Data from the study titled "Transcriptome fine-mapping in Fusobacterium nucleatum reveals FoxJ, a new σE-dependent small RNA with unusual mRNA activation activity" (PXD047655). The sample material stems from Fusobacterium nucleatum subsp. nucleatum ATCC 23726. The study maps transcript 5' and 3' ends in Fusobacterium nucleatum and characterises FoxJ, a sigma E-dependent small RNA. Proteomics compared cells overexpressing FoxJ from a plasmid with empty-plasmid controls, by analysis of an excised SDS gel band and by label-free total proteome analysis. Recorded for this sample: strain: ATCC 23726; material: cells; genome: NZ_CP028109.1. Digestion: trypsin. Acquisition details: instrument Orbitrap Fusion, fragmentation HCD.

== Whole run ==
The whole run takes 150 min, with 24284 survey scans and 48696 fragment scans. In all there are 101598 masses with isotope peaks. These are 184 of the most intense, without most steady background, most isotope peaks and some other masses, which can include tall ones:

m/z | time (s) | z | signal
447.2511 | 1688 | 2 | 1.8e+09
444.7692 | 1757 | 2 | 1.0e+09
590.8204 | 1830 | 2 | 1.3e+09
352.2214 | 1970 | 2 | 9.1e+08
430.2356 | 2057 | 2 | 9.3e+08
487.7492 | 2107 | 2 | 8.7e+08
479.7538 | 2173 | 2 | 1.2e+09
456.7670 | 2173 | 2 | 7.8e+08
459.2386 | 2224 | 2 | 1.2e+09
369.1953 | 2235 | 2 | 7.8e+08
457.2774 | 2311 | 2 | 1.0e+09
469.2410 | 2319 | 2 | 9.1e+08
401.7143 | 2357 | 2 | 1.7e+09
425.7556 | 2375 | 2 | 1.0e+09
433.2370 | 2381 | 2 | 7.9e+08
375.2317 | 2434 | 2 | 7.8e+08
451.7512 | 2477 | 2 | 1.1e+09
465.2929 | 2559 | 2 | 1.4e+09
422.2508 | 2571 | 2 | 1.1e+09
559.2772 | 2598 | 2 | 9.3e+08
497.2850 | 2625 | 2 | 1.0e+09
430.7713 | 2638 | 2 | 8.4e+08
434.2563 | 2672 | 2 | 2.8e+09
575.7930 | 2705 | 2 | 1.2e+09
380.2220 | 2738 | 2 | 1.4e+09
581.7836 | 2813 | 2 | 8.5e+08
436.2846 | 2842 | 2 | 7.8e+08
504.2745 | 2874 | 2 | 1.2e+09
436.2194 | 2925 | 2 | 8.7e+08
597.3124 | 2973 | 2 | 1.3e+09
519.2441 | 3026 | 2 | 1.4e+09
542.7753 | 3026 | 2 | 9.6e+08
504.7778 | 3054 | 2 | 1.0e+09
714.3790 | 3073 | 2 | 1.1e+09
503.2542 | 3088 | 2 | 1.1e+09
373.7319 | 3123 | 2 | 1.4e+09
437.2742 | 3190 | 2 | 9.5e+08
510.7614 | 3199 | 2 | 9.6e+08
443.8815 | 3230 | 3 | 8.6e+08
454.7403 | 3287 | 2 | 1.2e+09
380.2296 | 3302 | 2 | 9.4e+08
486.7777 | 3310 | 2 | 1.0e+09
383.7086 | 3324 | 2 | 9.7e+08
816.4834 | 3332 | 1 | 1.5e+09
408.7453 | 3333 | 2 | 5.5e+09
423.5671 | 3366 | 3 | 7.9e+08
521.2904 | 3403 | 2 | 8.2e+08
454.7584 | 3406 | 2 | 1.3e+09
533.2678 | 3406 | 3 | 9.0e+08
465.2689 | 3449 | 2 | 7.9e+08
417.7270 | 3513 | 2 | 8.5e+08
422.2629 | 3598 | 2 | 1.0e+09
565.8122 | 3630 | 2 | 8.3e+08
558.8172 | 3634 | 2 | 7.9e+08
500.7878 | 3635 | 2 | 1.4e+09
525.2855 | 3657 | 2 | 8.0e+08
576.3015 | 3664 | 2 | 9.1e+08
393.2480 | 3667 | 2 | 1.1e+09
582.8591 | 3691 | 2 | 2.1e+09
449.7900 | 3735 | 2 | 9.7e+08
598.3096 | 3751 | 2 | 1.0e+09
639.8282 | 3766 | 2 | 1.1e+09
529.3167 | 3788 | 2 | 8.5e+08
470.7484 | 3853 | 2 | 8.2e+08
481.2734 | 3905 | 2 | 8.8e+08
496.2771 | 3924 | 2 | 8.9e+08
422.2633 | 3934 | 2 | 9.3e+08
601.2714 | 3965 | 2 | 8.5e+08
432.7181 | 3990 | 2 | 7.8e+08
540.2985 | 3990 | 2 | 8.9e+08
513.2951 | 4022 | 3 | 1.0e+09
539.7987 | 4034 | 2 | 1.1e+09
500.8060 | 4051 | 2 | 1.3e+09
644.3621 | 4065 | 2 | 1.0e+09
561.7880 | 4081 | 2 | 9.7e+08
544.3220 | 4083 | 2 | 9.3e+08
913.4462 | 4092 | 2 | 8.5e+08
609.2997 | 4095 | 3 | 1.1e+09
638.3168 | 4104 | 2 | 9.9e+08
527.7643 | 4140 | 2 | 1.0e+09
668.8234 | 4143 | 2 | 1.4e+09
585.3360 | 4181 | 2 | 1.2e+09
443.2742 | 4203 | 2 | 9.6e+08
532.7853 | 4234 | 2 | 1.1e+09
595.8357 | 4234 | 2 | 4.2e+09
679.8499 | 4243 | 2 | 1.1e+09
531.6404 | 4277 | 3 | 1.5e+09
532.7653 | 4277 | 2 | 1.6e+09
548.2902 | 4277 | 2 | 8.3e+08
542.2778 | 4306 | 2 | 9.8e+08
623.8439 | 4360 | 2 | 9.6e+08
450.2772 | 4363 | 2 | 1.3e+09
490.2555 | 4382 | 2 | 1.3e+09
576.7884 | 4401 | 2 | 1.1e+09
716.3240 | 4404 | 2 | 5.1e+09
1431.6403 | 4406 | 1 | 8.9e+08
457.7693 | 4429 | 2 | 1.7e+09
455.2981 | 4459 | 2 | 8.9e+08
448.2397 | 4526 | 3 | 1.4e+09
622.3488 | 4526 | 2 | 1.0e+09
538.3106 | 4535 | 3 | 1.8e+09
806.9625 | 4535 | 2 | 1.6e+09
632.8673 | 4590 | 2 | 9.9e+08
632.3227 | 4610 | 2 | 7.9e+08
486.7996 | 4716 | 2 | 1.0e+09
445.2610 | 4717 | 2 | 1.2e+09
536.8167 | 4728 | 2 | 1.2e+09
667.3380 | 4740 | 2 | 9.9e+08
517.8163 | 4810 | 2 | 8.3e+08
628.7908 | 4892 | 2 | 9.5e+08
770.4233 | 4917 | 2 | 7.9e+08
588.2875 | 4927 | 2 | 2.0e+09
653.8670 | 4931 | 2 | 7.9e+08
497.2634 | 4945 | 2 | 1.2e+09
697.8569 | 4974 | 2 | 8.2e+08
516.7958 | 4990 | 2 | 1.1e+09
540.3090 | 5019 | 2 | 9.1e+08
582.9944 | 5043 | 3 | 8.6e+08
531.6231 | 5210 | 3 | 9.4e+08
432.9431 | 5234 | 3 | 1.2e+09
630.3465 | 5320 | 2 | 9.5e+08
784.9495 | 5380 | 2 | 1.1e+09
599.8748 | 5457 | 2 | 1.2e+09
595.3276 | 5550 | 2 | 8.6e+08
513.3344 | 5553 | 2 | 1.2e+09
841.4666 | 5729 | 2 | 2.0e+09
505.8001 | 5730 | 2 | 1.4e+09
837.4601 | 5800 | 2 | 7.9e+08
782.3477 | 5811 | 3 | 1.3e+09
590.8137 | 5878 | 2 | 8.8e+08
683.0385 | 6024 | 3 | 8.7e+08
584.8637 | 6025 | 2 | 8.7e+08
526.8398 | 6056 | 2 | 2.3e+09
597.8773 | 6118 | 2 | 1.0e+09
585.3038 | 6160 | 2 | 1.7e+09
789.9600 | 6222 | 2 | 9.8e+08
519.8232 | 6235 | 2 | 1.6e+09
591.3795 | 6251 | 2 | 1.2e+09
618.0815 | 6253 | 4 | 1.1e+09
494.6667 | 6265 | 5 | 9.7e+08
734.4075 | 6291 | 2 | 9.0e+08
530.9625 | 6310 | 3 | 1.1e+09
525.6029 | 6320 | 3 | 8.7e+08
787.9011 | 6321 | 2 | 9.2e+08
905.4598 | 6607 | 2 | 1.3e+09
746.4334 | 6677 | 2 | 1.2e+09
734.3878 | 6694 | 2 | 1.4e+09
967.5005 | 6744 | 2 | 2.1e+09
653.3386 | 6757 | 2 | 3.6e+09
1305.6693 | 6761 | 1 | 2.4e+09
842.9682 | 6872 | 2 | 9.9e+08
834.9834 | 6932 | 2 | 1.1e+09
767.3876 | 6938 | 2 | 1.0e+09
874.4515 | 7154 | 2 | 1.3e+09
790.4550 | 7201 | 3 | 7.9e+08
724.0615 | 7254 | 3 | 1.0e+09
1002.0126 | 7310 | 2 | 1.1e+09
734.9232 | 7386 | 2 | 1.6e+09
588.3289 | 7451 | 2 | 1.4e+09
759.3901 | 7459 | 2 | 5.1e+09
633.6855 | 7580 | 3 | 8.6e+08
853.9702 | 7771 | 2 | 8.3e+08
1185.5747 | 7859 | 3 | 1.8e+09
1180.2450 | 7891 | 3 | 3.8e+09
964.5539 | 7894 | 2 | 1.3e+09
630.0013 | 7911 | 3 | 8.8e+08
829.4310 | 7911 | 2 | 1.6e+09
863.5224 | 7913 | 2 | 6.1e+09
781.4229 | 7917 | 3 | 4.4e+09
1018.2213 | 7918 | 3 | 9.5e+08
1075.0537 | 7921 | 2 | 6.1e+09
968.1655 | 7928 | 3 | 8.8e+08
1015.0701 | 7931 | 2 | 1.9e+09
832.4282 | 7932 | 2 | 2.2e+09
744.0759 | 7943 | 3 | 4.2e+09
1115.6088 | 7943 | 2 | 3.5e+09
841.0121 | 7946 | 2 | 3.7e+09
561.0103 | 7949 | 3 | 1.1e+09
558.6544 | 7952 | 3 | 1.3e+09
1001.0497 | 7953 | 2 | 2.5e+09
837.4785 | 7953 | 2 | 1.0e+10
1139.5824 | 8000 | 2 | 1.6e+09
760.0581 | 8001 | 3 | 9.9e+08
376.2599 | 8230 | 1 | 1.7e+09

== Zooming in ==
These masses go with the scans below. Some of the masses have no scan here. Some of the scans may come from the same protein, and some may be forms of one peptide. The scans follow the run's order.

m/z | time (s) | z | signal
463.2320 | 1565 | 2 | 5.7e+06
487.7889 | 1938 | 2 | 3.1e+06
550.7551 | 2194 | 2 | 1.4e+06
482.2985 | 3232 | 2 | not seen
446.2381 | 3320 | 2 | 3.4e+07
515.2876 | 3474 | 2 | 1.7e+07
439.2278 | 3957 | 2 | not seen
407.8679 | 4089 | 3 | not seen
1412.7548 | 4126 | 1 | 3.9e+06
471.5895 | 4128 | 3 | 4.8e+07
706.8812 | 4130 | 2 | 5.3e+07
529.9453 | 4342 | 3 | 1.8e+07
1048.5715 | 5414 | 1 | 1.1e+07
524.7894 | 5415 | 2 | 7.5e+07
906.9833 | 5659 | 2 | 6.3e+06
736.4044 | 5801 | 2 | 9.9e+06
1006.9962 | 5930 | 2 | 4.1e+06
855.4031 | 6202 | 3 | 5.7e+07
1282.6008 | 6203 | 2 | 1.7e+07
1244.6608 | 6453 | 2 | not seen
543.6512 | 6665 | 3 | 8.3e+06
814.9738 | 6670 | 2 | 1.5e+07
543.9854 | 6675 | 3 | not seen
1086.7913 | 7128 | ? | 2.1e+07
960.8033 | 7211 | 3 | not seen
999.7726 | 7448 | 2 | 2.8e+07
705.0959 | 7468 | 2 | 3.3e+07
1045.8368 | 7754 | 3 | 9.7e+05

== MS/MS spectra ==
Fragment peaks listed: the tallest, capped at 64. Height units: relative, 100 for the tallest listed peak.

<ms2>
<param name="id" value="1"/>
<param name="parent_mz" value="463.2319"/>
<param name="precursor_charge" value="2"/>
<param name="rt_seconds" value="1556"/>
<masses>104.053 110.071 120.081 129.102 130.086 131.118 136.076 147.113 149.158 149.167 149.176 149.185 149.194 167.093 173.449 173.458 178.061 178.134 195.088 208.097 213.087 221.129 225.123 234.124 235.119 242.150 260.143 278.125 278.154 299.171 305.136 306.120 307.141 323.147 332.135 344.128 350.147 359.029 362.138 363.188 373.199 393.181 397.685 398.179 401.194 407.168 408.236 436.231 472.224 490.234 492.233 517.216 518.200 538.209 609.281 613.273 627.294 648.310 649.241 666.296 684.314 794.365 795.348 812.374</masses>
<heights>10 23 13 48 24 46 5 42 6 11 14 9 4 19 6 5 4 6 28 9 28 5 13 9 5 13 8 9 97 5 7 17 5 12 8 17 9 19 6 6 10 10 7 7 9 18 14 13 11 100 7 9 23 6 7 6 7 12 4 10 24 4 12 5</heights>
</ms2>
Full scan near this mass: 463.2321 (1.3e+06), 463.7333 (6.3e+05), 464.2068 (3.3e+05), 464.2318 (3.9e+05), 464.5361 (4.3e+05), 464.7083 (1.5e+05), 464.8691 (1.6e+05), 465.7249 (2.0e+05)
Annotated peaks:
147.113 y1 +K
278.154 y2 +M
393.181 y3 +D
490.234 y4 +P
627.294 y5 +H
684.314 y6 +G
812.374 y7 +Q
242.150 b2 +LQ
299.171 b3 +G
436.231 b4 +H
648.310 b6 +PD
129.102 y1-H2O
130.086 y1-NH3
260.143 y2-H2O
472.224 y4-H2O
609.281 y5-H2O
794.365 y7-H2O
795.348 y7-NH3
397.685 y7-H2O^2
398.179 y7-NH3^2
225.123 b2-NH3
408.236 a4
167.093 int(GH-CO)
195.088 int(GH)
213.087 int(PD)
235.119 int(HP)
323.147 int(QGH)
344.128 int(PDM)
350.147 int(HPD)
407.168 int(GHPD)
104.053 M immonium
110.071 H immonium
Peptide candidates:
#1 LQGHPDMK (confidence 99%)

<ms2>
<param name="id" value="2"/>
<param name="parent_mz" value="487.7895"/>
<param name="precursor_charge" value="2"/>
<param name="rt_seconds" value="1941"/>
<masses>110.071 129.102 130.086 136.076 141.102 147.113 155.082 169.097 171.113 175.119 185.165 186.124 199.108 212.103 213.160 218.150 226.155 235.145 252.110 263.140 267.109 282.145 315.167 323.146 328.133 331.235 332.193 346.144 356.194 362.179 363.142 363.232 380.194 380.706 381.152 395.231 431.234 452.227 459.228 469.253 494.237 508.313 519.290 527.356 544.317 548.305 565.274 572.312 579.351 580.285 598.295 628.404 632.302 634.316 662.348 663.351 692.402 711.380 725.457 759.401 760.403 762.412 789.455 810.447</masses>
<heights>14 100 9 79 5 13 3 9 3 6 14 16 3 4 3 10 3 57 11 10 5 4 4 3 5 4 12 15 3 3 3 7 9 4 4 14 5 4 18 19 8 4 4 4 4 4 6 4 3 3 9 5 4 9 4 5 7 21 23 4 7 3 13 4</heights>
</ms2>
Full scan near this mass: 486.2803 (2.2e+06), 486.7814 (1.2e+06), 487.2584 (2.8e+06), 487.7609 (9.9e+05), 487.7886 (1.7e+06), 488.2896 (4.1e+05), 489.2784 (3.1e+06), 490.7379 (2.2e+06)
Annotated peaks:
147.113 y1 +K
218.150 y2 +A
331.235 y3 +I
692.402 y6 +TM(ox)I
789.455 y7 +P
395.231 y7^2
186.124 b2 +GK
129.102 y1-H2O
130.086 y1-NH3
527.356 y5-CH4SO
628.404 y6-CH4SO
725.457 y7-CH4SO
363.232 y7-CH4SO^2
169.097 b2-NH3
Peptide candidates:
#1 GKPTM(ox)IIAK (confidence 90%)
Probably mixed in: YVLEHNAK, 2+, precursor 487.26. Ions: b2 263.140, y3 332.193, y4 469.253, y5 598.295, y6 711.380, y7 810.447

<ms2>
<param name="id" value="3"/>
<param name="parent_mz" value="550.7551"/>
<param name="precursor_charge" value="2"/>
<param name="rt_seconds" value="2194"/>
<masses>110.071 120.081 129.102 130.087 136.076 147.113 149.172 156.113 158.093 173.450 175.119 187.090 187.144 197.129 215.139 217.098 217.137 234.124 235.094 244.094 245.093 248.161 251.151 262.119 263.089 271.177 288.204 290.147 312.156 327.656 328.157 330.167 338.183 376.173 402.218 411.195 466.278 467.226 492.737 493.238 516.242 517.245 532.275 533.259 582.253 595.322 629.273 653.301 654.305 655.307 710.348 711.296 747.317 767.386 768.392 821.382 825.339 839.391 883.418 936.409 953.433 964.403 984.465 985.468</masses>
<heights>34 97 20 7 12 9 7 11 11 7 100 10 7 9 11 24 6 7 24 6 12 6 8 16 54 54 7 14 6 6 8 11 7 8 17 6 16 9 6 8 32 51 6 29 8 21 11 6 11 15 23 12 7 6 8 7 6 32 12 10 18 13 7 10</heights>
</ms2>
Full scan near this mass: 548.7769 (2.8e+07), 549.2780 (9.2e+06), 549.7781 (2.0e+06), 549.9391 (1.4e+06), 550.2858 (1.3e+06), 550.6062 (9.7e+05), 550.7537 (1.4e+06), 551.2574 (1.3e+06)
Annotated peaks:
147.113 y1 +K
466.278 y3 +YR
595.322 y4 +E
710.348 y5 +D
839.391 y6 +E
953.433 y7 +N
262.119 b2 +FN
129.102 y1-H2O
130.087 y1-NH3
821.382 y6-H2O
411.195 y6-H2O^2
936.409 y7-NH3
245.093 b2-NH3
234.124 a2
120.081 F immonium
136.076 Y immonium
Peptide candidates:
#1 FNEDEYRK (confidence 99%)

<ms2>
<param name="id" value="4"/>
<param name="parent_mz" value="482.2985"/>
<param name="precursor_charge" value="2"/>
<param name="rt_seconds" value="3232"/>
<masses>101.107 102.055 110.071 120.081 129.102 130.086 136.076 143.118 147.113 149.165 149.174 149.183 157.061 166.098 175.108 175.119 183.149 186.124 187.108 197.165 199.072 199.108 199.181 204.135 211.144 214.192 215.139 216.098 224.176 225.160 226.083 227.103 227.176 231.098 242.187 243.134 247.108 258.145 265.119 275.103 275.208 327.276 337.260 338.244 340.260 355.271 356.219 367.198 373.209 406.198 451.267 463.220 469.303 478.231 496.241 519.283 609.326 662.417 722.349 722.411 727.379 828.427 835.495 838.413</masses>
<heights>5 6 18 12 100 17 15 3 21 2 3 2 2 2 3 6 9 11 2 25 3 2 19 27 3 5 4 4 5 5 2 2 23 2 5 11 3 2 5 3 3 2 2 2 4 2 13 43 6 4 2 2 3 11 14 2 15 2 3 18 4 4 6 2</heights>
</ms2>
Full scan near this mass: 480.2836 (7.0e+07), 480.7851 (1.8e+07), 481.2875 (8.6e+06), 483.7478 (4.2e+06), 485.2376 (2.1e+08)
Annotated peaks:
147.113 y1 +K
204.135 y2 +G
367.198 y3 +Y
496.241 y4 +E
609.326 y5 +L
722.411 y6 +I
835.495 y7 +I
242.187 b2 +KI
355.271 b3 +I
129.102 y1-H2O
130.086 y1-NH3
186.124 y2-H2O
187.108 y2-NH3
478.231 y4-H2O
224.176 b2-H2O
225.160 b2-NH3
337.260 b3-H2O
338.244 b3-NH3
101.107 a1
214.192 a2
327.276 a3
340.260 int(IIL)
356.219 int(ILE)
406.198 int(LEY)
463.220 int(LEYG)
469.303 int(IILE)
519.283 int(ILEY)
102.055 E immonium
136.076 Y immonium
Peptide candidates:
#1 KIILEYGK (confidence 99%)

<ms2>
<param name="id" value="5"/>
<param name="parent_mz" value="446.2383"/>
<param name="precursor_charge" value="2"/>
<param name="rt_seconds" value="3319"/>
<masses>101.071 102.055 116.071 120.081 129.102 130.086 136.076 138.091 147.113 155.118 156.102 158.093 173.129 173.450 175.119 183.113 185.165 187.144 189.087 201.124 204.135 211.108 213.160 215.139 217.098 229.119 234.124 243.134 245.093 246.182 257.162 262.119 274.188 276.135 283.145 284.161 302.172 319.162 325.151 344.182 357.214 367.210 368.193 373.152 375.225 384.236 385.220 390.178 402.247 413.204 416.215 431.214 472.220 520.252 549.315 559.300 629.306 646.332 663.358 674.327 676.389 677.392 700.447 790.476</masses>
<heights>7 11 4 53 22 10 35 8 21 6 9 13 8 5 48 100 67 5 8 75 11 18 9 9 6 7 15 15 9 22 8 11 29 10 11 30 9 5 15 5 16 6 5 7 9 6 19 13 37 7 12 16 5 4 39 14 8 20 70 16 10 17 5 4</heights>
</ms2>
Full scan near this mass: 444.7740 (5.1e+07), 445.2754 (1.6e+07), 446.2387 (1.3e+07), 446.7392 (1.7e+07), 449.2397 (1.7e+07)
Annotated peaks:
175.119 y1 +R
274.188 y2 +V
402.247 y3 +Q
549.315 y4 +F
663.358 y5 +N
229.119 b2 +EV
158.093 y1-NH3
257.162 y2-NH3
384.236 y3-H2O
385.220 y3-NH3
646.332 y5-NH3
211.108 b2-H2O
325.151 b3-H2O
472.220 b4-H2O
102.055 a1
201.124 a2
234.124 int(NF-CO)
262.119 int(NF)
276.135 int(FQ)
390.178 int(NFQ)
101.071 Q immonium
120.081 F immonium
Peptide candidates:
#1 EVNFQVR (confidence 99%)

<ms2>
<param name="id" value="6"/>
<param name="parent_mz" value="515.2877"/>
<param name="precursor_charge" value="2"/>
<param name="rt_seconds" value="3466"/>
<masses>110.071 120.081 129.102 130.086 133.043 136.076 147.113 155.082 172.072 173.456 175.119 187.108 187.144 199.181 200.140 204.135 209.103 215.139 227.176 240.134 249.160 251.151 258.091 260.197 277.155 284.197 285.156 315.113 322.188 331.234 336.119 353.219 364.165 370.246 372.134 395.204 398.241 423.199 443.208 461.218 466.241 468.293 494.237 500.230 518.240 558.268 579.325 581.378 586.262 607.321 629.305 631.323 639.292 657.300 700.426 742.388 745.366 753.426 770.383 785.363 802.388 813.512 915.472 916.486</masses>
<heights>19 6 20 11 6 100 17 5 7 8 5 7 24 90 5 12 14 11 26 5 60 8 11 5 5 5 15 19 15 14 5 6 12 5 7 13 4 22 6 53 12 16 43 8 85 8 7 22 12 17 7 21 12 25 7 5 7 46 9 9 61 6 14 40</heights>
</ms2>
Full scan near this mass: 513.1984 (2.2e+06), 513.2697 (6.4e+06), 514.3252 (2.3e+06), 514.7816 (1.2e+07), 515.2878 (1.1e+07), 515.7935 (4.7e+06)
Annotated peaks:
147.113 y1 +K
260.197 y2 +L
331.234 y3 +A
468.293 y4 +H
581.378 y5 +L
753.426 y7 +GD
916.486 y8 +Y
277.155 b2 +IY
770.383 b7
129.102 y1-H2O
130.086 y1-NH3
249.160 a2
742.388 a7
322.188 int(LHA)
336.119 int(YGD)
423.199 int(GDLH)
110.071 H immonium
136.076 Y immonium
Peptide candidates:
#1 IYGDLHALK (confidence 90%)
Probably mixed in: ILGNIGPC(cam)GK, 2+, precursor 514.78. Ions: y2 204.135, b2 227.176, b3 284.197, y3 364.165, b4 398.241, y4 461.218, y5 518.240, y6 631.323, y7 745.366, y8 802.388, y9 915.472

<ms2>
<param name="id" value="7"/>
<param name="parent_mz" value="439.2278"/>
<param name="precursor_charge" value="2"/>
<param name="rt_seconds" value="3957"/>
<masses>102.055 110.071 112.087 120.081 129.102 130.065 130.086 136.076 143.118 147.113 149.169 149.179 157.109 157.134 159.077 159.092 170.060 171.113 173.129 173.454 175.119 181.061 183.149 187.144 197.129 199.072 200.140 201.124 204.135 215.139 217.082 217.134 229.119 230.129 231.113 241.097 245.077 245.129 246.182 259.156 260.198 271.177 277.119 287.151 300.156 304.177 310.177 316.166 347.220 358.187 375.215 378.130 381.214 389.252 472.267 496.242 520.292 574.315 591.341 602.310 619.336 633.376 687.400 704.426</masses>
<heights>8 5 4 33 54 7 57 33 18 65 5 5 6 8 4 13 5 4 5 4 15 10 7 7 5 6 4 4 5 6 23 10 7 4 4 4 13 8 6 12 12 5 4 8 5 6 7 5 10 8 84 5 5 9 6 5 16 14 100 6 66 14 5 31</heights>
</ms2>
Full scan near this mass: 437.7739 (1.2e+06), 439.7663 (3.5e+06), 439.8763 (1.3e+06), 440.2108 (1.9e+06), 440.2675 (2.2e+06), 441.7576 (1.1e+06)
Annotated peaks:
175.119 y1 +R
389.252 y3 +TL
520.292 y4 +M
633.376 y5 +L
245.077 b2 +DE
157.109 y1-H2O
271.177 y2-NH3
217.082 a2
102.055 E immonium
112.087 R-NH3 immonium
Peptide candidates:
#1 DELMTLR (confidence 90%)

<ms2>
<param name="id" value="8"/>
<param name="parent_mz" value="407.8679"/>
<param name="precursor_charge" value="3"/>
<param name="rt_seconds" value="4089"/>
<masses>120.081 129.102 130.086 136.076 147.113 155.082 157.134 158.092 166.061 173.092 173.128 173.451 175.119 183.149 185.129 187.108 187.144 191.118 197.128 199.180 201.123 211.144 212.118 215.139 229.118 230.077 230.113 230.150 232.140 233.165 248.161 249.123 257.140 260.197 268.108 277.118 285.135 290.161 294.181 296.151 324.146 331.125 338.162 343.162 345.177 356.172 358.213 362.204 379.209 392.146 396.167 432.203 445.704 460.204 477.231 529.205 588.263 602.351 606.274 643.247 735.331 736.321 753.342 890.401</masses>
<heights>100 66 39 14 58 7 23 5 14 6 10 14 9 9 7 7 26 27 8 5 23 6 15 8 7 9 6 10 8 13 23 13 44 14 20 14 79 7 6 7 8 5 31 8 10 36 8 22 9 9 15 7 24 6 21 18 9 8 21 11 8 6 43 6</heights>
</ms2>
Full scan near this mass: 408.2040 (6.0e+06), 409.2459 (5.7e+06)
Annotated peaks:
147.113 y1 +K
248.161 y2 +T
362.204 y3 +N
477.231 y4 +D
606.274 y5 +E
753.342 y6 +F
890.401 y7 +H
445.704 y7^2
185.129 b2 +LA
129.102 y1-H2O
130.086 y1-NH3
230.150 y2-H2O
345.177 y3-NH3
173.092 y3-NH3^2
460.204 y4-NH3
230.113 y4-H2O^2
588.263 y5-H2O
735.331 y6-H2O
736.321 y6-NH3
157.134 a2
331.125 int(DNT)
356.172 int(AFH)
392.146 int(FED)
432.203 int(FHF)
529.205 int(HFED)
120.081 F immonium
Peptide candidates:
#1 LAFHFEDNTK (confidence 99%)

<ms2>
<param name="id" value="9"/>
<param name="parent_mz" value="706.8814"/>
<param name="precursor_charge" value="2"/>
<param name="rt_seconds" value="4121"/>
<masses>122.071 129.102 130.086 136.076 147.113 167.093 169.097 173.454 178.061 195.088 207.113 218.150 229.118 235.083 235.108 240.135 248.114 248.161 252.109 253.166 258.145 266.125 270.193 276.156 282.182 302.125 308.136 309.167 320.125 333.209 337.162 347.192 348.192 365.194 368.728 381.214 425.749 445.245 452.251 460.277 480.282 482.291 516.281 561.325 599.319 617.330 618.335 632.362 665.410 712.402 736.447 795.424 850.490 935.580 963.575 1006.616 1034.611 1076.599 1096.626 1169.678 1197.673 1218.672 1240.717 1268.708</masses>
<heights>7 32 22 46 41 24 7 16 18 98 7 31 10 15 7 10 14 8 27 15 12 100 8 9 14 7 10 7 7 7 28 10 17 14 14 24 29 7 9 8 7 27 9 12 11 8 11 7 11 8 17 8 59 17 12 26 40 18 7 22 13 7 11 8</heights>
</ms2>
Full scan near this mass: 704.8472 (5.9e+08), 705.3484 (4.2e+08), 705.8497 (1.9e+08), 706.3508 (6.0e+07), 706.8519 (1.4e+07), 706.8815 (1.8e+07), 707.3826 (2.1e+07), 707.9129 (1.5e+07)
Annotated peaks:
147.113 y1 +K
276.156 y2 +E
347.192 y3 +A
460.277 y4 +L
561.325 y5 +T
632.362 y6 +A
795.424 y7 +Y
1076.599 y10 +PAI
1218.672 y12 +AA
195.088 b2 +GH
266.125 b3 +A
337.162 b4 +A
618.335 b7 +PAI
129.102 y1-H2O
130.086 y1-NH3
258.145 y2-H2O
248.114 b3-H2O
167.093 a2
309.167 a4
169.097 int(AP)
207.113 int(YA-CO)
235.108 int(YA)
240.135 int(AAP)
282.182 int(PAI)
348.192 int(AIY)
445.245 int(PAIY)
516.281 int(PAIYA)
617.330 int(PAIYAT)
136.076 Y immonium
Peptide candidates:
#1 GHAAPAIYATLAEK (confidence 99%)

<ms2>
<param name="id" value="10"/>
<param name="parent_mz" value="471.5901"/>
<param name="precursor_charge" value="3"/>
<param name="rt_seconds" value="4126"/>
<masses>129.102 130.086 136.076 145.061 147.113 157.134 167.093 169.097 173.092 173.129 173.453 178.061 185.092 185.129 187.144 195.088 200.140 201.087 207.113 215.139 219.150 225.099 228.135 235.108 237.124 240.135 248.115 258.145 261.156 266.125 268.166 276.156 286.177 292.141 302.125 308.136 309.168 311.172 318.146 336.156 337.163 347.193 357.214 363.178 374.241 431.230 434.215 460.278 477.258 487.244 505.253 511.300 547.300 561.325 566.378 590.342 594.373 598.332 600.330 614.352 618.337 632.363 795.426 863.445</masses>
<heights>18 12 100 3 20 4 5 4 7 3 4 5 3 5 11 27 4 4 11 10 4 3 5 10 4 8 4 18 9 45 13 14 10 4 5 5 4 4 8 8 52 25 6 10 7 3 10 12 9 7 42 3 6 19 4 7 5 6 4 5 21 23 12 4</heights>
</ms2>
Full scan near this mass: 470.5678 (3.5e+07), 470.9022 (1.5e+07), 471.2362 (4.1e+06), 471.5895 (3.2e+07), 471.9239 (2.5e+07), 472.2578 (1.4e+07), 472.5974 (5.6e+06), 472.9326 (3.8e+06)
The same neutral mass as scan 9, in a different charge state and at about the same time. Shared peaks include scan 9's b7, y1, y2, y3, y4, y5, y6 and y7.
Annotated peaks:
147.113 y1 +K
276.156 y2 +E
347.193 y3 +A
460.278 y4 +L
561.325 y5 +T
632.363 y6 +A
795.426 y7 +Y
195.088 b2 +GH
266.125 b3 +A
337.163 b4 +A
434.215 b5 +P
505.253 b6 +A
618.337 b7 +I
129.102 y1-H2O
130.086 y1-NH3
258.145 y2-H2O
614.352 y6-H2O
248.115 b3-H2O
487.244 b6-H2O
600.330 b7-H2O
167.093 a2
309.168 a4
477.258 a6
590.342 a7
157.134 int(AI-CO)
169.097 int(AP)
173.092 int(AT)
185.129 int(AI)
187.144 int(TL-CO)
201.087 int(AE)
207.113 int(YA-CO)
215.139 int(TL)
235.108 int(YA)
240.135 int(AAP)
268.166 int(ATL-H2O)
286.177 int(ATL)
311.172 int(AAPA)
318.146 int(YAT-H2O)
336.156 int(YAT)
357.214 int(ATLA)
136.076 Y immonium
Peptide candidates:
#1 GHAAPAIYATLAEK (confidence 99%)
Probably mixed in: DGFVQTYSHLGGK, 3+, precursor 470.23. Ions: y3 261.156, y4 374.241, y5 511.300, y6 598.332

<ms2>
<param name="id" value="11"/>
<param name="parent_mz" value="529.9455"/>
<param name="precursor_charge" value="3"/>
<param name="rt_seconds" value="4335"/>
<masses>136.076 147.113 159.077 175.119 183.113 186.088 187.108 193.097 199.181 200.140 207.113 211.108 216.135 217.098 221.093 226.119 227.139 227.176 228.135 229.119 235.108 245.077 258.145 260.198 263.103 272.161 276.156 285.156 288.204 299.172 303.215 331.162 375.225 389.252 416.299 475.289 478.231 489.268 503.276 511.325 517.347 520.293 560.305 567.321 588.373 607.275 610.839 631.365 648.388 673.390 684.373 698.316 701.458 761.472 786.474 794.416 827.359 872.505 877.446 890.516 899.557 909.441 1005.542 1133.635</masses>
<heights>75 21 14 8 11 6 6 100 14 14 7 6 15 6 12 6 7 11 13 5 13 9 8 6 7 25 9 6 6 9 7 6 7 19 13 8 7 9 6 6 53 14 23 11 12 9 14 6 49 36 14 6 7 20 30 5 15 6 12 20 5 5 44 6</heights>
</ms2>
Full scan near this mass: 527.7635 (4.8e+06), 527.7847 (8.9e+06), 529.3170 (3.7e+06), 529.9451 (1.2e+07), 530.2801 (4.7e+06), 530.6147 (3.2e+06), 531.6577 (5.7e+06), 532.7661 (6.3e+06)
Annotated peaks:
147.113 y1 +K
303.215 y2 +R
416.299 y3 +L
517.347 y4 +T
648.388 y5 +M
761.472 y6 +L
890.516 y7 +E
1005.542 y8 +D
503.276 y8^2
1133.635 y9 +K
567.321 y9^2
610.839 y10^2 +S
684.373 y11^2 +F
221.093 b2 +GY
698.316 b6
827.359 b7 +E
200.140 y3-NH3^2
631.365 y5-NH3
872.505 y7-H2O
193.097 a2
794.416 parent^2
207.113 int(FS-CO)
216.135 int(SK)
217.098 int(FS-H2O)
235.108 int(FS)
245.077 int(DE)
331.162 int(SKD)
478.231 int(FSKD)
136.076 Y immonium
Peptide candidates:
#1 GYFSKDELMTLRK (confidence 99%)

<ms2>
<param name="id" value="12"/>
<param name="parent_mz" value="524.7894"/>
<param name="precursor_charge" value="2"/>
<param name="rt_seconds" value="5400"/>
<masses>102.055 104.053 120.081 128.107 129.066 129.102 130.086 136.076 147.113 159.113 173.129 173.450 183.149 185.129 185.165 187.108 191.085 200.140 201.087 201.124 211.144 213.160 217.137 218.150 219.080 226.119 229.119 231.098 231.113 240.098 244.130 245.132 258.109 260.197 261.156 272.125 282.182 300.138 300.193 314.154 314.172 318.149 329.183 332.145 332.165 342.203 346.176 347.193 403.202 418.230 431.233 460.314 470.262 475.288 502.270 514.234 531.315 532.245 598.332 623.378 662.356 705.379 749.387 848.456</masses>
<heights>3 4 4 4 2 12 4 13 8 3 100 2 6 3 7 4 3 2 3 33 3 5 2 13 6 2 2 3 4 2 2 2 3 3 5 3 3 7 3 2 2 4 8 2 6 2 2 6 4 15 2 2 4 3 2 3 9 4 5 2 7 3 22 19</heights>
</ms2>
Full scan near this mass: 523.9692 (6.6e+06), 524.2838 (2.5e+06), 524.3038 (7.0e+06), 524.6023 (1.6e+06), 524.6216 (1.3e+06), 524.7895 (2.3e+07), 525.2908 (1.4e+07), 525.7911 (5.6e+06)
Annotated peaks:
147.113 y1 +K
218.150 y2 +A
347.193 y3 +E
418.230 y4 +A
531.315 y5 +I
662.356 y6 +M
749.387 y7 +S
848.456 y8 +V
201.124 b2 +SI
300.193 b3 +V
129.102 y1-H2O
130.086 y1-NH3
200.140 y2-H2O
329.183 y3-H2O
282.182 b3-H2O
173.129 a2
159.113 int(VS-CO)
185.129 int(IA)
187.108 int(VS)
191.085 int(SM-CO)
201.087 int(AE)
217.137 int(MI-CO)
219.080 int(SM)
245.132 int(MI)
272.125 int(AEA)
300.138 int(VSM-H2O)
314.154 int(SMI-H2O)
314.172 int(IAE)
318.149 int(VSM)
332.165 int(SMI)
403.202 int(SMIA)
431.233 int(IVSM)
102.055 E immonium
104.053 M immonium
Peptide candidates:
#1 SIVSMIAEAK (confidence 99%)
Probably mixed in: IVEQPLALTETLNK, 3+, precursor 523.63. Ions: b2 213.160, y2 261.156, b3 342.203, b4 470.262, y4 475.288, y6 705.379

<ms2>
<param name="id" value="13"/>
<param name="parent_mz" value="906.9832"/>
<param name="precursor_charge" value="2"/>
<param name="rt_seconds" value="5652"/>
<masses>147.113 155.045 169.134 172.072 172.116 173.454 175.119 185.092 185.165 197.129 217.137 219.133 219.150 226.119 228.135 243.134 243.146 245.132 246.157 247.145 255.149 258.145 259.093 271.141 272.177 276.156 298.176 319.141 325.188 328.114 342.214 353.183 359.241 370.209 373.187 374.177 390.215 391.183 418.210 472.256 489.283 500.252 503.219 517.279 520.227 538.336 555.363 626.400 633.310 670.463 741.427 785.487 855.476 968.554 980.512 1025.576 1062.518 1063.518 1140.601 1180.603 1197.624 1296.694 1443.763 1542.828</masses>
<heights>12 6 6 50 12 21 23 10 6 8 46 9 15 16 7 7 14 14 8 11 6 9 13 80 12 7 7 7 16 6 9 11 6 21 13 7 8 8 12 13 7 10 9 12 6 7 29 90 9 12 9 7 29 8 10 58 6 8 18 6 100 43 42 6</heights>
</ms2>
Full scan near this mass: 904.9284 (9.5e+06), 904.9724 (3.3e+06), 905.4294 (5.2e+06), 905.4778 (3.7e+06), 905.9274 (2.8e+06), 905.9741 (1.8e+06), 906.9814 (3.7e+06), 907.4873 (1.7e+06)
Annotated peaks:
175.119 y1 +R
246.157 y2 +A
359.241 y3 +L
555.363 y5 +PV
626.400 y6 +A
741.427 y7 +D
855.476 y8 +N
968.554 y9 +I
1025.576 y10 +G
1140.601 y11 +D
1197.624 y12 +G
1296.694 y13 +V
1443.763 y14 +F
1542.828 y15 +V
172.072 b2 +GN
271.141 b3 +V
370.209 b4 +V
517.279 b5 +F
342.214 y3-NH3
538.336 y5-NH3
1180.603 y12-NH3
155.045 b2-NH3
353.183 b4-NH3
500.252 b5-NH3
243.146 a3
489.283 a5
169.134 int(PV-CO)
197.129 int(PV)
219.150 int(VF-CO)
228.135 int(IN)
247.145 int(VF)
Peptide candidates:
#1 GNVVFVGDGINDAPVLAR (confidence 99%)

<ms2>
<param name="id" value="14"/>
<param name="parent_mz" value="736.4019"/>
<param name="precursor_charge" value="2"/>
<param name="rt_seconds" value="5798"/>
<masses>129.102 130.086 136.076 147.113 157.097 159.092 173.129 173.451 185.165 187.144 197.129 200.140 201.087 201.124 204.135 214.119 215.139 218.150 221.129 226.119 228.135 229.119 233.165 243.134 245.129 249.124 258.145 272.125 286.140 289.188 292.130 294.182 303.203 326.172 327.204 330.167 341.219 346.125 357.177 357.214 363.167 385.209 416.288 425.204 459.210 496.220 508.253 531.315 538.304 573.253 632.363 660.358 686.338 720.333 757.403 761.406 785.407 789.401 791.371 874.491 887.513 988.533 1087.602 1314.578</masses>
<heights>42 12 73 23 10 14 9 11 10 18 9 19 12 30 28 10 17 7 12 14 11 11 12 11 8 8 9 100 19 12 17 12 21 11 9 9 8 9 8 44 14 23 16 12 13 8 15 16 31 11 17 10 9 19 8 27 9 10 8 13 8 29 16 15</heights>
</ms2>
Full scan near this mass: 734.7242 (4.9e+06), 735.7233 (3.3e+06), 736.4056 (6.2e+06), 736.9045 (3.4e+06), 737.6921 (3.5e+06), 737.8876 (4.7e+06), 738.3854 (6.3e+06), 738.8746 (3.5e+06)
Annotated peaks:
147.113 y1 +K
204.135 y2 +G
303.203 y3 +V
416.288 y4 +L
531.315 y5 +D
632.363 y6 +T
761.406 y7 +E
874.491 y8 +I
988.533 y9 +N
1087.602 y10 +V
157.097 b2 +VG
272.125 b3 +D
385.209 b4 +I
130.086 y1-NH3
129.102 a2
357.214 a4
286.140 int(GDI)
327.204 int(IVN)
330.167 int(TDL)
346.125 int(ETD)
357.177 int(NIE)
459.210 int(IETD)
Peptide candidates:
#1 VGDIVNIETDLVGK (confidence 99%)
Probably mixed in: GAYAIYKDSGFTFEELEAAK, 3+, precursor 737.36. Ions: y2 218.150, y3 289.188, b3 292.130, b4 363.167, y6 660.358, y7 789.401

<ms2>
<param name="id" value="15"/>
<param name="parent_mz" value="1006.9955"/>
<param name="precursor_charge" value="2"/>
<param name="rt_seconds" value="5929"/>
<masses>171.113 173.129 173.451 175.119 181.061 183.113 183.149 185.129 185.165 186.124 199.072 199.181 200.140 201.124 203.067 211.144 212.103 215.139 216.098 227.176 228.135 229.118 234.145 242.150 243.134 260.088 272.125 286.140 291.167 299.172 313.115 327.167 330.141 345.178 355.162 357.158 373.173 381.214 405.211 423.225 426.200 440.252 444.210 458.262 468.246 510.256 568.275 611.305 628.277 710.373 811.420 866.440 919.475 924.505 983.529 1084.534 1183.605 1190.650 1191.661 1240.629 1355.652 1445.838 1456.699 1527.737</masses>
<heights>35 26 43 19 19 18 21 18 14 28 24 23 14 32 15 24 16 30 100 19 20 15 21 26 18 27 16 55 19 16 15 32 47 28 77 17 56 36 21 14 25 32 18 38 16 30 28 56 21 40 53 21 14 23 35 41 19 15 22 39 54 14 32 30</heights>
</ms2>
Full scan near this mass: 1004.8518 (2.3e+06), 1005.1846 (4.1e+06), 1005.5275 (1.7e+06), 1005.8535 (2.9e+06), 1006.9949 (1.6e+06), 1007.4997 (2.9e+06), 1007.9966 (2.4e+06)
Annotated peaks:
234.145 y2 +SK
381.214 y3 +F
510.256 y4 +E
611.305 y5 +T
710.373 y6 +V
811.420 y7 +T
924.505 y8 +L
1084.534 y9 +C(cam)
1183.605 y10 +V
1240.629 y11 +G
1355.652 y12 +N(deam)
1456.699 y13 +T
1527.737 y14 +A
171.113 b2 +LG
286.140 b3 +D
373.173 b4 +S
355.162 b4-H2O
468.246 b5-H2O
345.178 a4
260.088 int(GDS)
272.125 int(N(deam)GV)
Peptide candidates:
#1 LGDSIATN(deam)GVC(cam)LTVTEFSK (confidence 99%)

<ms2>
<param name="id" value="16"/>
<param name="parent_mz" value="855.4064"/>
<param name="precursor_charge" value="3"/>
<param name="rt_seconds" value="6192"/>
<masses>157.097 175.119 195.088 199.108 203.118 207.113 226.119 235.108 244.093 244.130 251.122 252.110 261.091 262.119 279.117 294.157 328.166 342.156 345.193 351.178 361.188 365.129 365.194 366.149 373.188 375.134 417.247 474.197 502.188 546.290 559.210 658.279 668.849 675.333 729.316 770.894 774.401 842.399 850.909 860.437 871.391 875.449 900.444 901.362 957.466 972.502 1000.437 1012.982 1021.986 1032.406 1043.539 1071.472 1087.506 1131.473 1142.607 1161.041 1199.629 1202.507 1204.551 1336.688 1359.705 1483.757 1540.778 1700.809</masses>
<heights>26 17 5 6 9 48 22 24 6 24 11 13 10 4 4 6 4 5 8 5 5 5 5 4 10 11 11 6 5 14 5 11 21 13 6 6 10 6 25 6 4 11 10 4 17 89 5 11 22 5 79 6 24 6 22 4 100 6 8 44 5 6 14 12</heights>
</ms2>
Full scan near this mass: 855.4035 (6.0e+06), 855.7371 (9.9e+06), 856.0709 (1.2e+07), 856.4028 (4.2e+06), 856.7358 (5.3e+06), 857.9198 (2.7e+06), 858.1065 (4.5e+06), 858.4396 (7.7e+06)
Annotated peaks:
175.119 y1 +R
417.247 y3 +LE
546.290 y4 +E
675.333 y5 +E
774.401 y6 +V
875.449 y7 +T
972.502 y8 +P
1043.539 y9 +A
1142.607 y10 +V
1199.629 y11 +G
1336.688 y12 +H
668.849 y12^2
1483.757 y13 +F
1540.778 y14 +G
770.894 y14^2
1700.809 y15 +C(cam)
850.909 y15^2
900.444 y16^2 +V
957.466 y17^2 +N
1021.986 y18^2 +E
1087.506 y19^2 +M
1161.041 y20^2 +F
1204.551 y21^2 +S
157.097 b2 +GV
244.130 b3 +S
842.399 y15-NH3^2
1012.982 y18-H2O^2
226.119 b3-H2O
373.188 b4-H2O
195.088 int(HG)
199.108 int(PT)
207.113 int(SF-CO)
235.108 int(SF)
244.093 int(EN)
251.122 int(FM-CO)
261.091 int(ME)
279.117 int(FM)
294.157 int(HGV)
342.156 int(GFH)
365.129 int(C(cam)GF)
365.194 int(HGVA)
366.149 int(SFM)
375.134 int(MEN)
502.188 int(C(cam)GFH)
Peptide candidates:
#1 GVSFMENVC(cam)GFHGVAPTVEELER (confidence 99%)
Probably mixed in: GGHVDATVLGALEVDEK, 2+, precursor 855.44. Ions: b3 252.110, b4 351.178, y8 860.437, y13 1359.705

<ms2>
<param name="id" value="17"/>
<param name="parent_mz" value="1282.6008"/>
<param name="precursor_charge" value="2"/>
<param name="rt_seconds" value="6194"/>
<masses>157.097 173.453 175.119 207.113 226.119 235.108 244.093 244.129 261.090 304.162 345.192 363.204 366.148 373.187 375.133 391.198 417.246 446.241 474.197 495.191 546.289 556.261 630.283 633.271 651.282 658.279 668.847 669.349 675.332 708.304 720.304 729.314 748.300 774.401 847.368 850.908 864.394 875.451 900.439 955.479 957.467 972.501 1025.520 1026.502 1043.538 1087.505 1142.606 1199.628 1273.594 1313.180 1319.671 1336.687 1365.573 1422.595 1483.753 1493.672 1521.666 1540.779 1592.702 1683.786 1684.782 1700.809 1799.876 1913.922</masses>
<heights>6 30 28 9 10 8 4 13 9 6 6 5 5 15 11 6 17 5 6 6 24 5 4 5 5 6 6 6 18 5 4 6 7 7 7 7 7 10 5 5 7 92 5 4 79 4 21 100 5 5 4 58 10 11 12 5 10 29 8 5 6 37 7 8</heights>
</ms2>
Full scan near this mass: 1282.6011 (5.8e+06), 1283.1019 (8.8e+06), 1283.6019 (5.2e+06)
The same neutral mass as scan 16, at another charge and at about the same time. Recurring here: scan 16's y12^2, y13, y14, y15, y15^2, y16^2, y17^2 and y19^2.
Annotated peaks:
175.119 y1 +R
304.162 y2 +E
417.246 y3 +L
546.289 y4 +E
675.332 y5 +E
774.401 y6 +V
875.451 y7 +T
972.501 y8 +P
1043.538 y9 +A
1142.606 y10 +V
1199.628 y11 +G
1336.687 y12 +H
668.847 y12^2
1483.753 y13 +F
1540.779 y14 +G
1700.809 y15 +C(cam)
850.908 y15^2
1799.876 y16 +V
900.439 y16^2
1913.922 y17 +N
957.467 y17^2
1087.505 y19^2 +ME
157.097 b2 +GV
244.129 b3 +S
391.198 b4 +F
651.282 b6 +ME
864.394 b8 +NV
1365.573 b12
1422.595 b13 +G
1521.666 b14 +V
1592.702 b15 +A
955.479 y8-NH3
1025.520 y9-H2O
1319.671 y12-NH3
1683.786 y15-NH3
226.119 b3-H2O
373.187 b4-H2O
633.271 b6-H2O
748.300 b7-NH3
847.368 b8-NH3
363.204 a4
1493.672 a14
1273.594 parent-H2O^2
207.113 int(SF-CO)
235.108 int(SF)
244.093 int(EN)
261.090 int(ME)
366.148 int(SFM)
375.133 int(MEN)
495.191 int(SFME)
556.261 int(PTVEE)
669.349 int(PTVEEL)
1684.782 y15-NH3 13C
Peptide candidates:
#1 GVSFMENVC(cam)GFHGVAPTVEELER (confidence 99%)

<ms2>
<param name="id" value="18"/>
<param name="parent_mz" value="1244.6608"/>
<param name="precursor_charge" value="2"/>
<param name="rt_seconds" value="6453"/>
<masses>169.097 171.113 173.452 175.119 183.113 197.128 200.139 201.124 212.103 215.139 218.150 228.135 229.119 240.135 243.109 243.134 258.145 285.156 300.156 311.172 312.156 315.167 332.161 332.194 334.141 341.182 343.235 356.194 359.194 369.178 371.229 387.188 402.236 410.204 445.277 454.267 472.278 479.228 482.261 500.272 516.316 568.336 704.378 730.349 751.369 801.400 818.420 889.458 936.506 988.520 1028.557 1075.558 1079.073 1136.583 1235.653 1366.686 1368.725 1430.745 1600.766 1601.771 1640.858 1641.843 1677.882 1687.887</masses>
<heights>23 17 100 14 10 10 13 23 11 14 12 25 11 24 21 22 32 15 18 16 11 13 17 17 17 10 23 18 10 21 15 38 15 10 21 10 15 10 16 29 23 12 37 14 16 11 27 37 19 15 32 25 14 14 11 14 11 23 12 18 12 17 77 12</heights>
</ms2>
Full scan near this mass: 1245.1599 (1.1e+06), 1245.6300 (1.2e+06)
Annotated peaks:
218.150 y2 +AK
332.194 y3 +N
445.277 y4 +L
516.316 y5 +A
704.378 y7 +GM
818.420 y8 +N
889.458 y9 +A
988.520 y10 +V
1075.558 y11 +S
1430.745 y15
1687.887 y18 +GSL
201.124 b2 +LS
258.145 b3 +G
371.229 b4 +I
500.272 b5 +E
200.139 y2-H2O
315.167 y3-NH3
801.400 y8-NH3
183.113 b2-H2O
240.135 b3-H2O
482.261 b5-H2O
343.235 a4
472.278 a5
1235.653 parent-H2O^2
243.109 int(GQG)
285.156 int(VAN)
300.156 int(GIE)
356.194 int(LGQG)
359.194 int(ISTG)
387.188 int(SGIE)
Peptide candidates:
#1 LSGIEISTGSLGQGLSVANGMALNAK (confidence 99%)

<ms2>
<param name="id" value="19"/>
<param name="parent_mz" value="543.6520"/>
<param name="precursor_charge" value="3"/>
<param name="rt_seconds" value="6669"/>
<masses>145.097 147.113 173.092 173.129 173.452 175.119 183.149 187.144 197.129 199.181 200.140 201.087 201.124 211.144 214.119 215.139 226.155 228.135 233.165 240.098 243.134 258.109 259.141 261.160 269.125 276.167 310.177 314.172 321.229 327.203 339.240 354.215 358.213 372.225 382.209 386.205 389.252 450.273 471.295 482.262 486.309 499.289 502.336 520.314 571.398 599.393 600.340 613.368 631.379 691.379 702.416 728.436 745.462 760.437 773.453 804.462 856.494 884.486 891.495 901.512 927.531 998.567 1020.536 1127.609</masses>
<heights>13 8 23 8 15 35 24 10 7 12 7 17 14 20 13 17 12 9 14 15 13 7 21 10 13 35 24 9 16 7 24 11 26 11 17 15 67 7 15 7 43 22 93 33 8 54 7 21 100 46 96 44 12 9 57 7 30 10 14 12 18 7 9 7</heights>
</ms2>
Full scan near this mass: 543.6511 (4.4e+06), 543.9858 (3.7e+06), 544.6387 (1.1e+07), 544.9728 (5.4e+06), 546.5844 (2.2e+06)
Annotated peaks:
175.119 y1 +R
276.167 y2 +T
389.252 y3 +L
502.336 y4 +L
631.379 y5 +E
702.416 y6 +A
773.453 y7 +A
901.512 y8 +Q
226.155 b2 +KP
339.240 b3 +I
486.309 b4 +F
599.393 b5 +I
728.436 b6 +E
856.494 b7 +Q
927.531 b8 +A
998.567 b9 +A
1127.609 b10 +E
259.141 y2-NH3
372.225 y3-NH3
613.368 y5-H2O
884.486 y8-NH3
321.229 b3-H2O
571.398 a5
183.149 int(PI-CO)
187.144 int(LT-CO)
197.129 int(LT-H2O)
201.087 int(AE)
211.144 int(PI)
215.139 int(LT)
233.165 int(IF-CO)
240.098 int(EQ-H2O)
243.134 int(IE)
258.109 int(EQ)
261.160 int(IF)
314.172 int(AEL)
358.213 int(PIF)
471.295 int(PIFI)
600.340 int(PIFIE)
Peptide candidates:
#1 KPIFIEQAAELLTR (confidence 99%)
Probably mixed in: TAVNLLESLGNPIYK, 3+, precursor 544.64. Ions: y1 147.113, b2 173.092, y2 310.177, b4 386.205, b5 499.289, y4 520.314, y6 691.379, y7 804.462, y8 891.495, y9 1020.536

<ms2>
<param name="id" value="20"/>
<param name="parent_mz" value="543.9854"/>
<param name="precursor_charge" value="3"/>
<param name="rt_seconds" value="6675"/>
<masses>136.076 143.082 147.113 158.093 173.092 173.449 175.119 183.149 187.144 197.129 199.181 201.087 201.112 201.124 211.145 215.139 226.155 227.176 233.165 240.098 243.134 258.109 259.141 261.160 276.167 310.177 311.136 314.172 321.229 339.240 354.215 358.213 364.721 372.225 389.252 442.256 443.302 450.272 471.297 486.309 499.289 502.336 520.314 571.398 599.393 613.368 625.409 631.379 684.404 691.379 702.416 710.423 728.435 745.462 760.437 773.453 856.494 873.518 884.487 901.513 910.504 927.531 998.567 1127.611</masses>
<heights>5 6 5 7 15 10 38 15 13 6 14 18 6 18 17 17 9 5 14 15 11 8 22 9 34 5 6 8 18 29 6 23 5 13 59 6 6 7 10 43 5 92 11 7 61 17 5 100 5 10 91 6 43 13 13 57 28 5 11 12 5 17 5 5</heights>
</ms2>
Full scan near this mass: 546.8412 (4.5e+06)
Annotated peaks:
175.119 y1 +R
276.167 y2 +T
389.252 y3 +L
502.336 y4 +L
631.379 y5 +E
702.416 y6 +A
773.453 y7 +A
901.513 y8 +Q
226.155 b2 +KP
339.240 b3 +I
486.309 b4 +F
599.393 b5 +I
728.435 b6 +E
364.721 b6^2
856.494 b7 +Q
927.531 b8 +A
998.567 b9 +A
1127.611 b10 +E
158.093 y1-NH3
259.141 y2-NH3
372.225 y3-NH3
613.368 y5-H2O
684.404 y6-H2O
884.487 y8-NH3
442.256 y8-H2O^2
321.229 b3-H2O
710.423 b6-H2O
910.504 b8-NH3
571.398 a5
143.082 int(AA)
173.092 int(AE-CO)
183.149 int(PI-CO)
187.144 int(LT-CO)
197.129 int(LT-H2O)
199.181 int(LL-CO)
201.087 int(AE)
211.145 int(PI)
215.139 int(LT)
227.176 int(LL)
233.165 int(IF-CO)
240.098 int(EQ-H2O)
243.134 int(IE)
258.109 int(EQ)
261.160 int(IF)
314.172 int(AEL)
358.213 int(PIF)
471.297 int(PIFI)
Peptide candidates:
#1 KPIFIEQAAELLTR with an M+1 precursor (confidence 99%)

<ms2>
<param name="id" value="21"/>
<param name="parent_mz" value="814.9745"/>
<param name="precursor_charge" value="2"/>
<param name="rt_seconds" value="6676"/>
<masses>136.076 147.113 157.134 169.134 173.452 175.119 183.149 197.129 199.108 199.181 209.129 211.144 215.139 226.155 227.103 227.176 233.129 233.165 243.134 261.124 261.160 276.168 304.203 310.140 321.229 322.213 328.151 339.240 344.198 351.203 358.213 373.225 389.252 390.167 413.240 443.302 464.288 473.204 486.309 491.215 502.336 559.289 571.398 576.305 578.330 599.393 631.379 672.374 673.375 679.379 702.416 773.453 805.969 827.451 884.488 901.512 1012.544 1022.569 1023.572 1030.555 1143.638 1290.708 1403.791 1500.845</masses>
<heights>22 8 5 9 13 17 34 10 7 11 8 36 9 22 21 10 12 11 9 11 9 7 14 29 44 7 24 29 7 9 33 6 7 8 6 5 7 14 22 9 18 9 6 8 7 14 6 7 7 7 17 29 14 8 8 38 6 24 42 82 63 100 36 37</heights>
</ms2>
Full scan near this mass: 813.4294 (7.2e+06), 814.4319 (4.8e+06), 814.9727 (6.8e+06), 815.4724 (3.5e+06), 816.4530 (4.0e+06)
The same neutral mass as scan 19, in a different charge state and at about the same time. The peaks in common include scan 19's y1, y2, y3, y4, y5, y6, y7 and y8.
Annotated peaks:
175.119 y1 +R
276.168 y2 +T
389.252 y3 +L
502.336 y4 +L
631.379 y5 +E
702.416 y6 +A
773.453 y7 +A
901.512 y8 +Q
1030.555 y9 +E
1143.638 y10 +I
1290.708 y11 +F
1403.791 y12 +I
1500.845 y13 +P
226.155 b2 +KP
339.240 b3 +I
486.309 b4 +F
599.393 b5 +I
884.488 y8-NH3
1012.544 y9-H2O
209.129 b2-NH3
321.229 b3-H2O
322.213 b3-NH3
571.398 a5
805.969 parent-H2O^2
183.149 int(PI-CO)
197.129 int(LT-H2O)
199.181 int(LL-CO)
211.144 int(PI)
215.139 int(LT)
227.176 int(LL)
233.165 int(IF-CO)
243.134 int(IE)
261.160 int(IF)
358.213 int(PIF)
Peptide candidates:
#1 KPIFIEQAAELLTR (confidence 99%)
Probably mixed in: YPETIPVFTNIGFK, 2+, precursor 813.43. Ions: y1 147.113, b2 261.124, y3 351.203, b3 390.167, y4 464.288, b4 491.215, y5 578.330, y6 679.379, y9 1022.569

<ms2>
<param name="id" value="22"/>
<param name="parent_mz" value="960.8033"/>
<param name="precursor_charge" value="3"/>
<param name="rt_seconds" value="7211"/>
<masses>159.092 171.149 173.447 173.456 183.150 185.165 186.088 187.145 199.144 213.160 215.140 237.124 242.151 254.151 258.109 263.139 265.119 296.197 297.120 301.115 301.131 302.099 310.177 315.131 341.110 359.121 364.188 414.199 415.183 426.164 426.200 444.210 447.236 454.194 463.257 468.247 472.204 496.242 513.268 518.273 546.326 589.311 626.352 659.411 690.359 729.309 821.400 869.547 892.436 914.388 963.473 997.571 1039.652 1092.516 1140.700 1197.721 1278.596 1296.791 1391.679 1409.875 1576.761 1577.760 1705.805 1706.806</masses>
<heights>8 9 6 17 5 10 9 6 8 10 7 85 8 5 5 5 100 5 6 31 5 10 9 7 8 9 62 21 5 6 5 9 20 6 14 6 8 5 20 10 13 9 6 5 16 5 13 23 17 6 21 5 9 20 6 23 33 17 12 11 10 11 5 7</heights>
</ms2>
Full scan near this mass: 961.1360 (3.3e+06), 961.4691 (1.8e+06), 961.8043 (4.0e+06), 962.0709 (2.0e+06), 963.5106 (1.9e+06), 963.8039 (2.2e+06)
Annotated peaks:
310.177 y2 +YK
447.236 y3 +H
518.273 y4 +A
589.311 y5 +A
690.359 y6 +T
821.400 y7 +M
892.436 y8 +A
963.473 y9 +A
1092.516 y10 +E
1278.596 y11 +W
1391.679 y12 +I
1576.761 y14 +GQ
1705.805 y15 +E
265.119 b2 +TY
364.188 b3 +V
463.257 b4 +V
237.124 a2
171.149 int(VV-CO)
185.165 int(VL-CO)
186.088 int(GQ)
199.144 int(VV)
213.160 int(VL)
242.151 int(IQ)
258.109 int(QE)
263.139 int(YV)
297.120 int(QEG-H2O)
301.131 int(HY)
302.099 int(DGE)
315.131 int(QEG)
359.121 int(GDGE)
415.183 int(DGEI)
159.092 W immonium
1577.760 y14 13C
1706.806 y15 13C
Peptide candidates:
#1 TYVVLGDGEIQEGQIWEAAMTAAHYK (confidence 90%)
#2 TYVILGDGEVQEGQIWEAAMTAAHYK (confidence 10%)

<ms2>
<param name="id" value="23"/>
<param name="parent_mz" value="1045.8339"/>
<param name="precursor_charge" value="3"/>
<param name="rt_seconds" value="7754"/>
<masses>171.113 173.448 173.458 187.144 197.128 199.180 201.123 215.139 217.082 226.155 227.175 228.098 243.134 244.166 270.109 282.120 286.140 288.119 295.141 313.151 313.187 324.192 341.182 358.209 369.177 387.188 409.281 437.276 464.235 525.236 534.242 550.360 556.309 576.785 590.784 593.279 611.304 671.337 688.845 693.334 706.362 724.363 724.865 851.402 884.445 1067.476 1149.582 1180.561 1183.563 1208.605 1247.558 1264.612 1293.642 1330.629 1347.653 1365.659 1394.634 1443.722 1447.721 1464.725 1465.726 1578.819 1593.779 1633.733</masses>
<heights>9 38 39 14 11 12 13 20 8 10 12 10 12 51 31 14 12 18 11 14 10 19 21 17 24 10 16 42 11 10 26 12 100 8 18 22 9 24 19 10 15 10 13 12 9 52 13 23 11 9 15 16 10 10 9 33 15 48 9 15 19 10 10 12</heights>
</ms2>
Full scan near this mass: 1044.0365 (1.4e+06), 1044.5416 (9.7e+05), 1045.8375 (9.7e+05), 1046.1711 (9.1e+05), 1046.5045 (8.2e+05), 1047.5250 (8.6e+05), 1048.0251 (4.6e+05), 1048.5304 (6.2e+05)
Annotated peaks:
244.166 y2 +PK
358.209 y3 +N
556.309 y5 +PT
671.337 y6 +D
884.445 y8 +NV
1247.558 y11 +SEM(ox)
1394.634 y12 +F
282.120 b3 +SGH
693.334 b8
851.402 b10 +SA
1067.476 b12 +TD
534.242 b12^2
1180.561 b13 +I
590.784 b13^2
1293.642 b14 +L
1465.726 b16 +TA
1578.819 b17 +L
1183.563 b23^2
226.155 y2-H2O
341.182 y3-NH3
1330.629 y12-CH4SO
525.236 b12-H2O^2
688.845 b15-H2O^2
1447.721 b16-H2O
724.363 b16-H2O^2
187.144 int(LT-CO)
197.128 int(LT-H2O)
199.180 int(IL-CO)
201.123 int(SL)
215.139 int(LT)
217.082 int(TD)
227.175 int(IL)
270.109 int(ATD-H2O)
288.119 int(ATD)
295.141 int(PTN-H2O)
313.151 int(PTN)
724.865 b16-H2O^2 13C
Peptide candidates:
#1 SGHPGGSLSATDILTALYFSEM(ox)NVDPTNPK (confidence 99%)

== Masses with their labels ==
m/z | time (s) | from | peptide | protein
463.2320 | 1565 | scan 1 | LQGHPDMK | tkt
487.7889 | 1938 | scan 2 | GKPTM(ox)IIAK | tkt
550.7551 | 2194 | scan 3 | FNEDEYRK | SIS domain protein (D5RAN4)
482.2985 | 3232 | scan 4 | KIILEYGK | macB
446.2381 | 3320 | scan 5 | EVNFQVR | macB
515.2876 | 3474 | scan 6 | IYGDLHALK | macB
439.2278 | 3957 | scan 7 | DELMTLR | tkt
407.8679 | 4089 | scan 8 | LAFHFEDNTK | SIS domain protein (D5RAN4)
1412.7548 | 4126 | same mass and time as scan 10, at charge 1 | GHAAPAIYATLAEK | tkt
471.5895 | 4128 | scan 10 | GHAAPAIYATLAEK | tkt
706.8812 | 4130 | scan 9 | GHAAPAIYATLAEK | tkt
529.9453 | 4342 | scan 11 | GYFSKDELMTLRK | tkt
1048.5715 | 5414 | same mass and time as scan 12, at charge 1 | SIVSMIAEAK | tkt
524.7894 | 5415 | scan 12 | SIVSMIAEAK | tkt
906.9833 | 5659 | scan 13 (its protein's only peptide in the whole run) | GNVVFVGDGINDAPVLAR | cadA (rests on one peptide)
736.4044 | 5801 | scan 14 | VGDIVNIETDLVGK | ribE
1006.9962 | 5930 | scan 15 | LGDSIATN(deam)GVC(cam)LTVTEFSK | ribE
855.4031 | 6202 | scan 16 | GVSFMENVC(cam)GFHGVAPTVEELER | tkt
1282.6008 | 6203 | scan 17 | GVSFMENVC(cam)GFHGVAPTVEELER | tkt
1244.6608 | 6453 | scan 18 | LSGIEISTGSLGQGLSVANGMALNAK | tkt
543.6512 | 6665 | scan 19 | KPIFIEQAAELLTR | SIS domain protein (D5RAN4)
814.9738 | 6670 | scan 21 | KPIFIEQAAELLTR | SIS domain protein (D5RAN4)
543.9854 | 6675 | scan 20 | KPIFIEQAAELLTR with an M+1 precursor | SIS domain protein (D5RAN4)
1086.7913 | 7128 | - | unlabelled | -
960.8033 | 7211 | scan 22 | TYVVLGDGEIQEGQIWEAAMTAAHYK | tkt
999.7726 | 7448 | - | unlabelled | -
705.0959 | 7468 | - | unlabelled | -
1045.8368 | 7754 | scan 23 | SGHPGGSLSATDILTALYFSEM(ox)NVDPTNPK | tkt

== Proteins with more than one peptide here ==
- Scans 1, 2, 7, 9, 10, 11, 12, 16, 17, 18, 22 and 23: 10 peptides of Transketolase, thiamine diphosphate binding domain protein (tkt, D5RFZ0). These scans cover residues 17-56, 68-94, 99-106, 108-133, 141-166, 228-236 and 242-264 of its 270 residues.
- Scans 3, 8, 19, 20 and 21: 3 peptides of SIS domain protein (HMPREF0397_0269, D5RAN4). These scans cover residues 10-17, 69-82 and 319-328 of its 342 residues.
- Scans 4, 5 and 6: 3 peptides of ABC transporter, ATP-binding protein (macB, D5RCB2). These scans cover residues 16-31 and 209-216 of its 224 residues.
- Scans 14 and 15: 2 peptides of Riboflavin synthase (ribE, D5RAX4). These scans cover residues 37-55 and 174-187 of its 218 residues.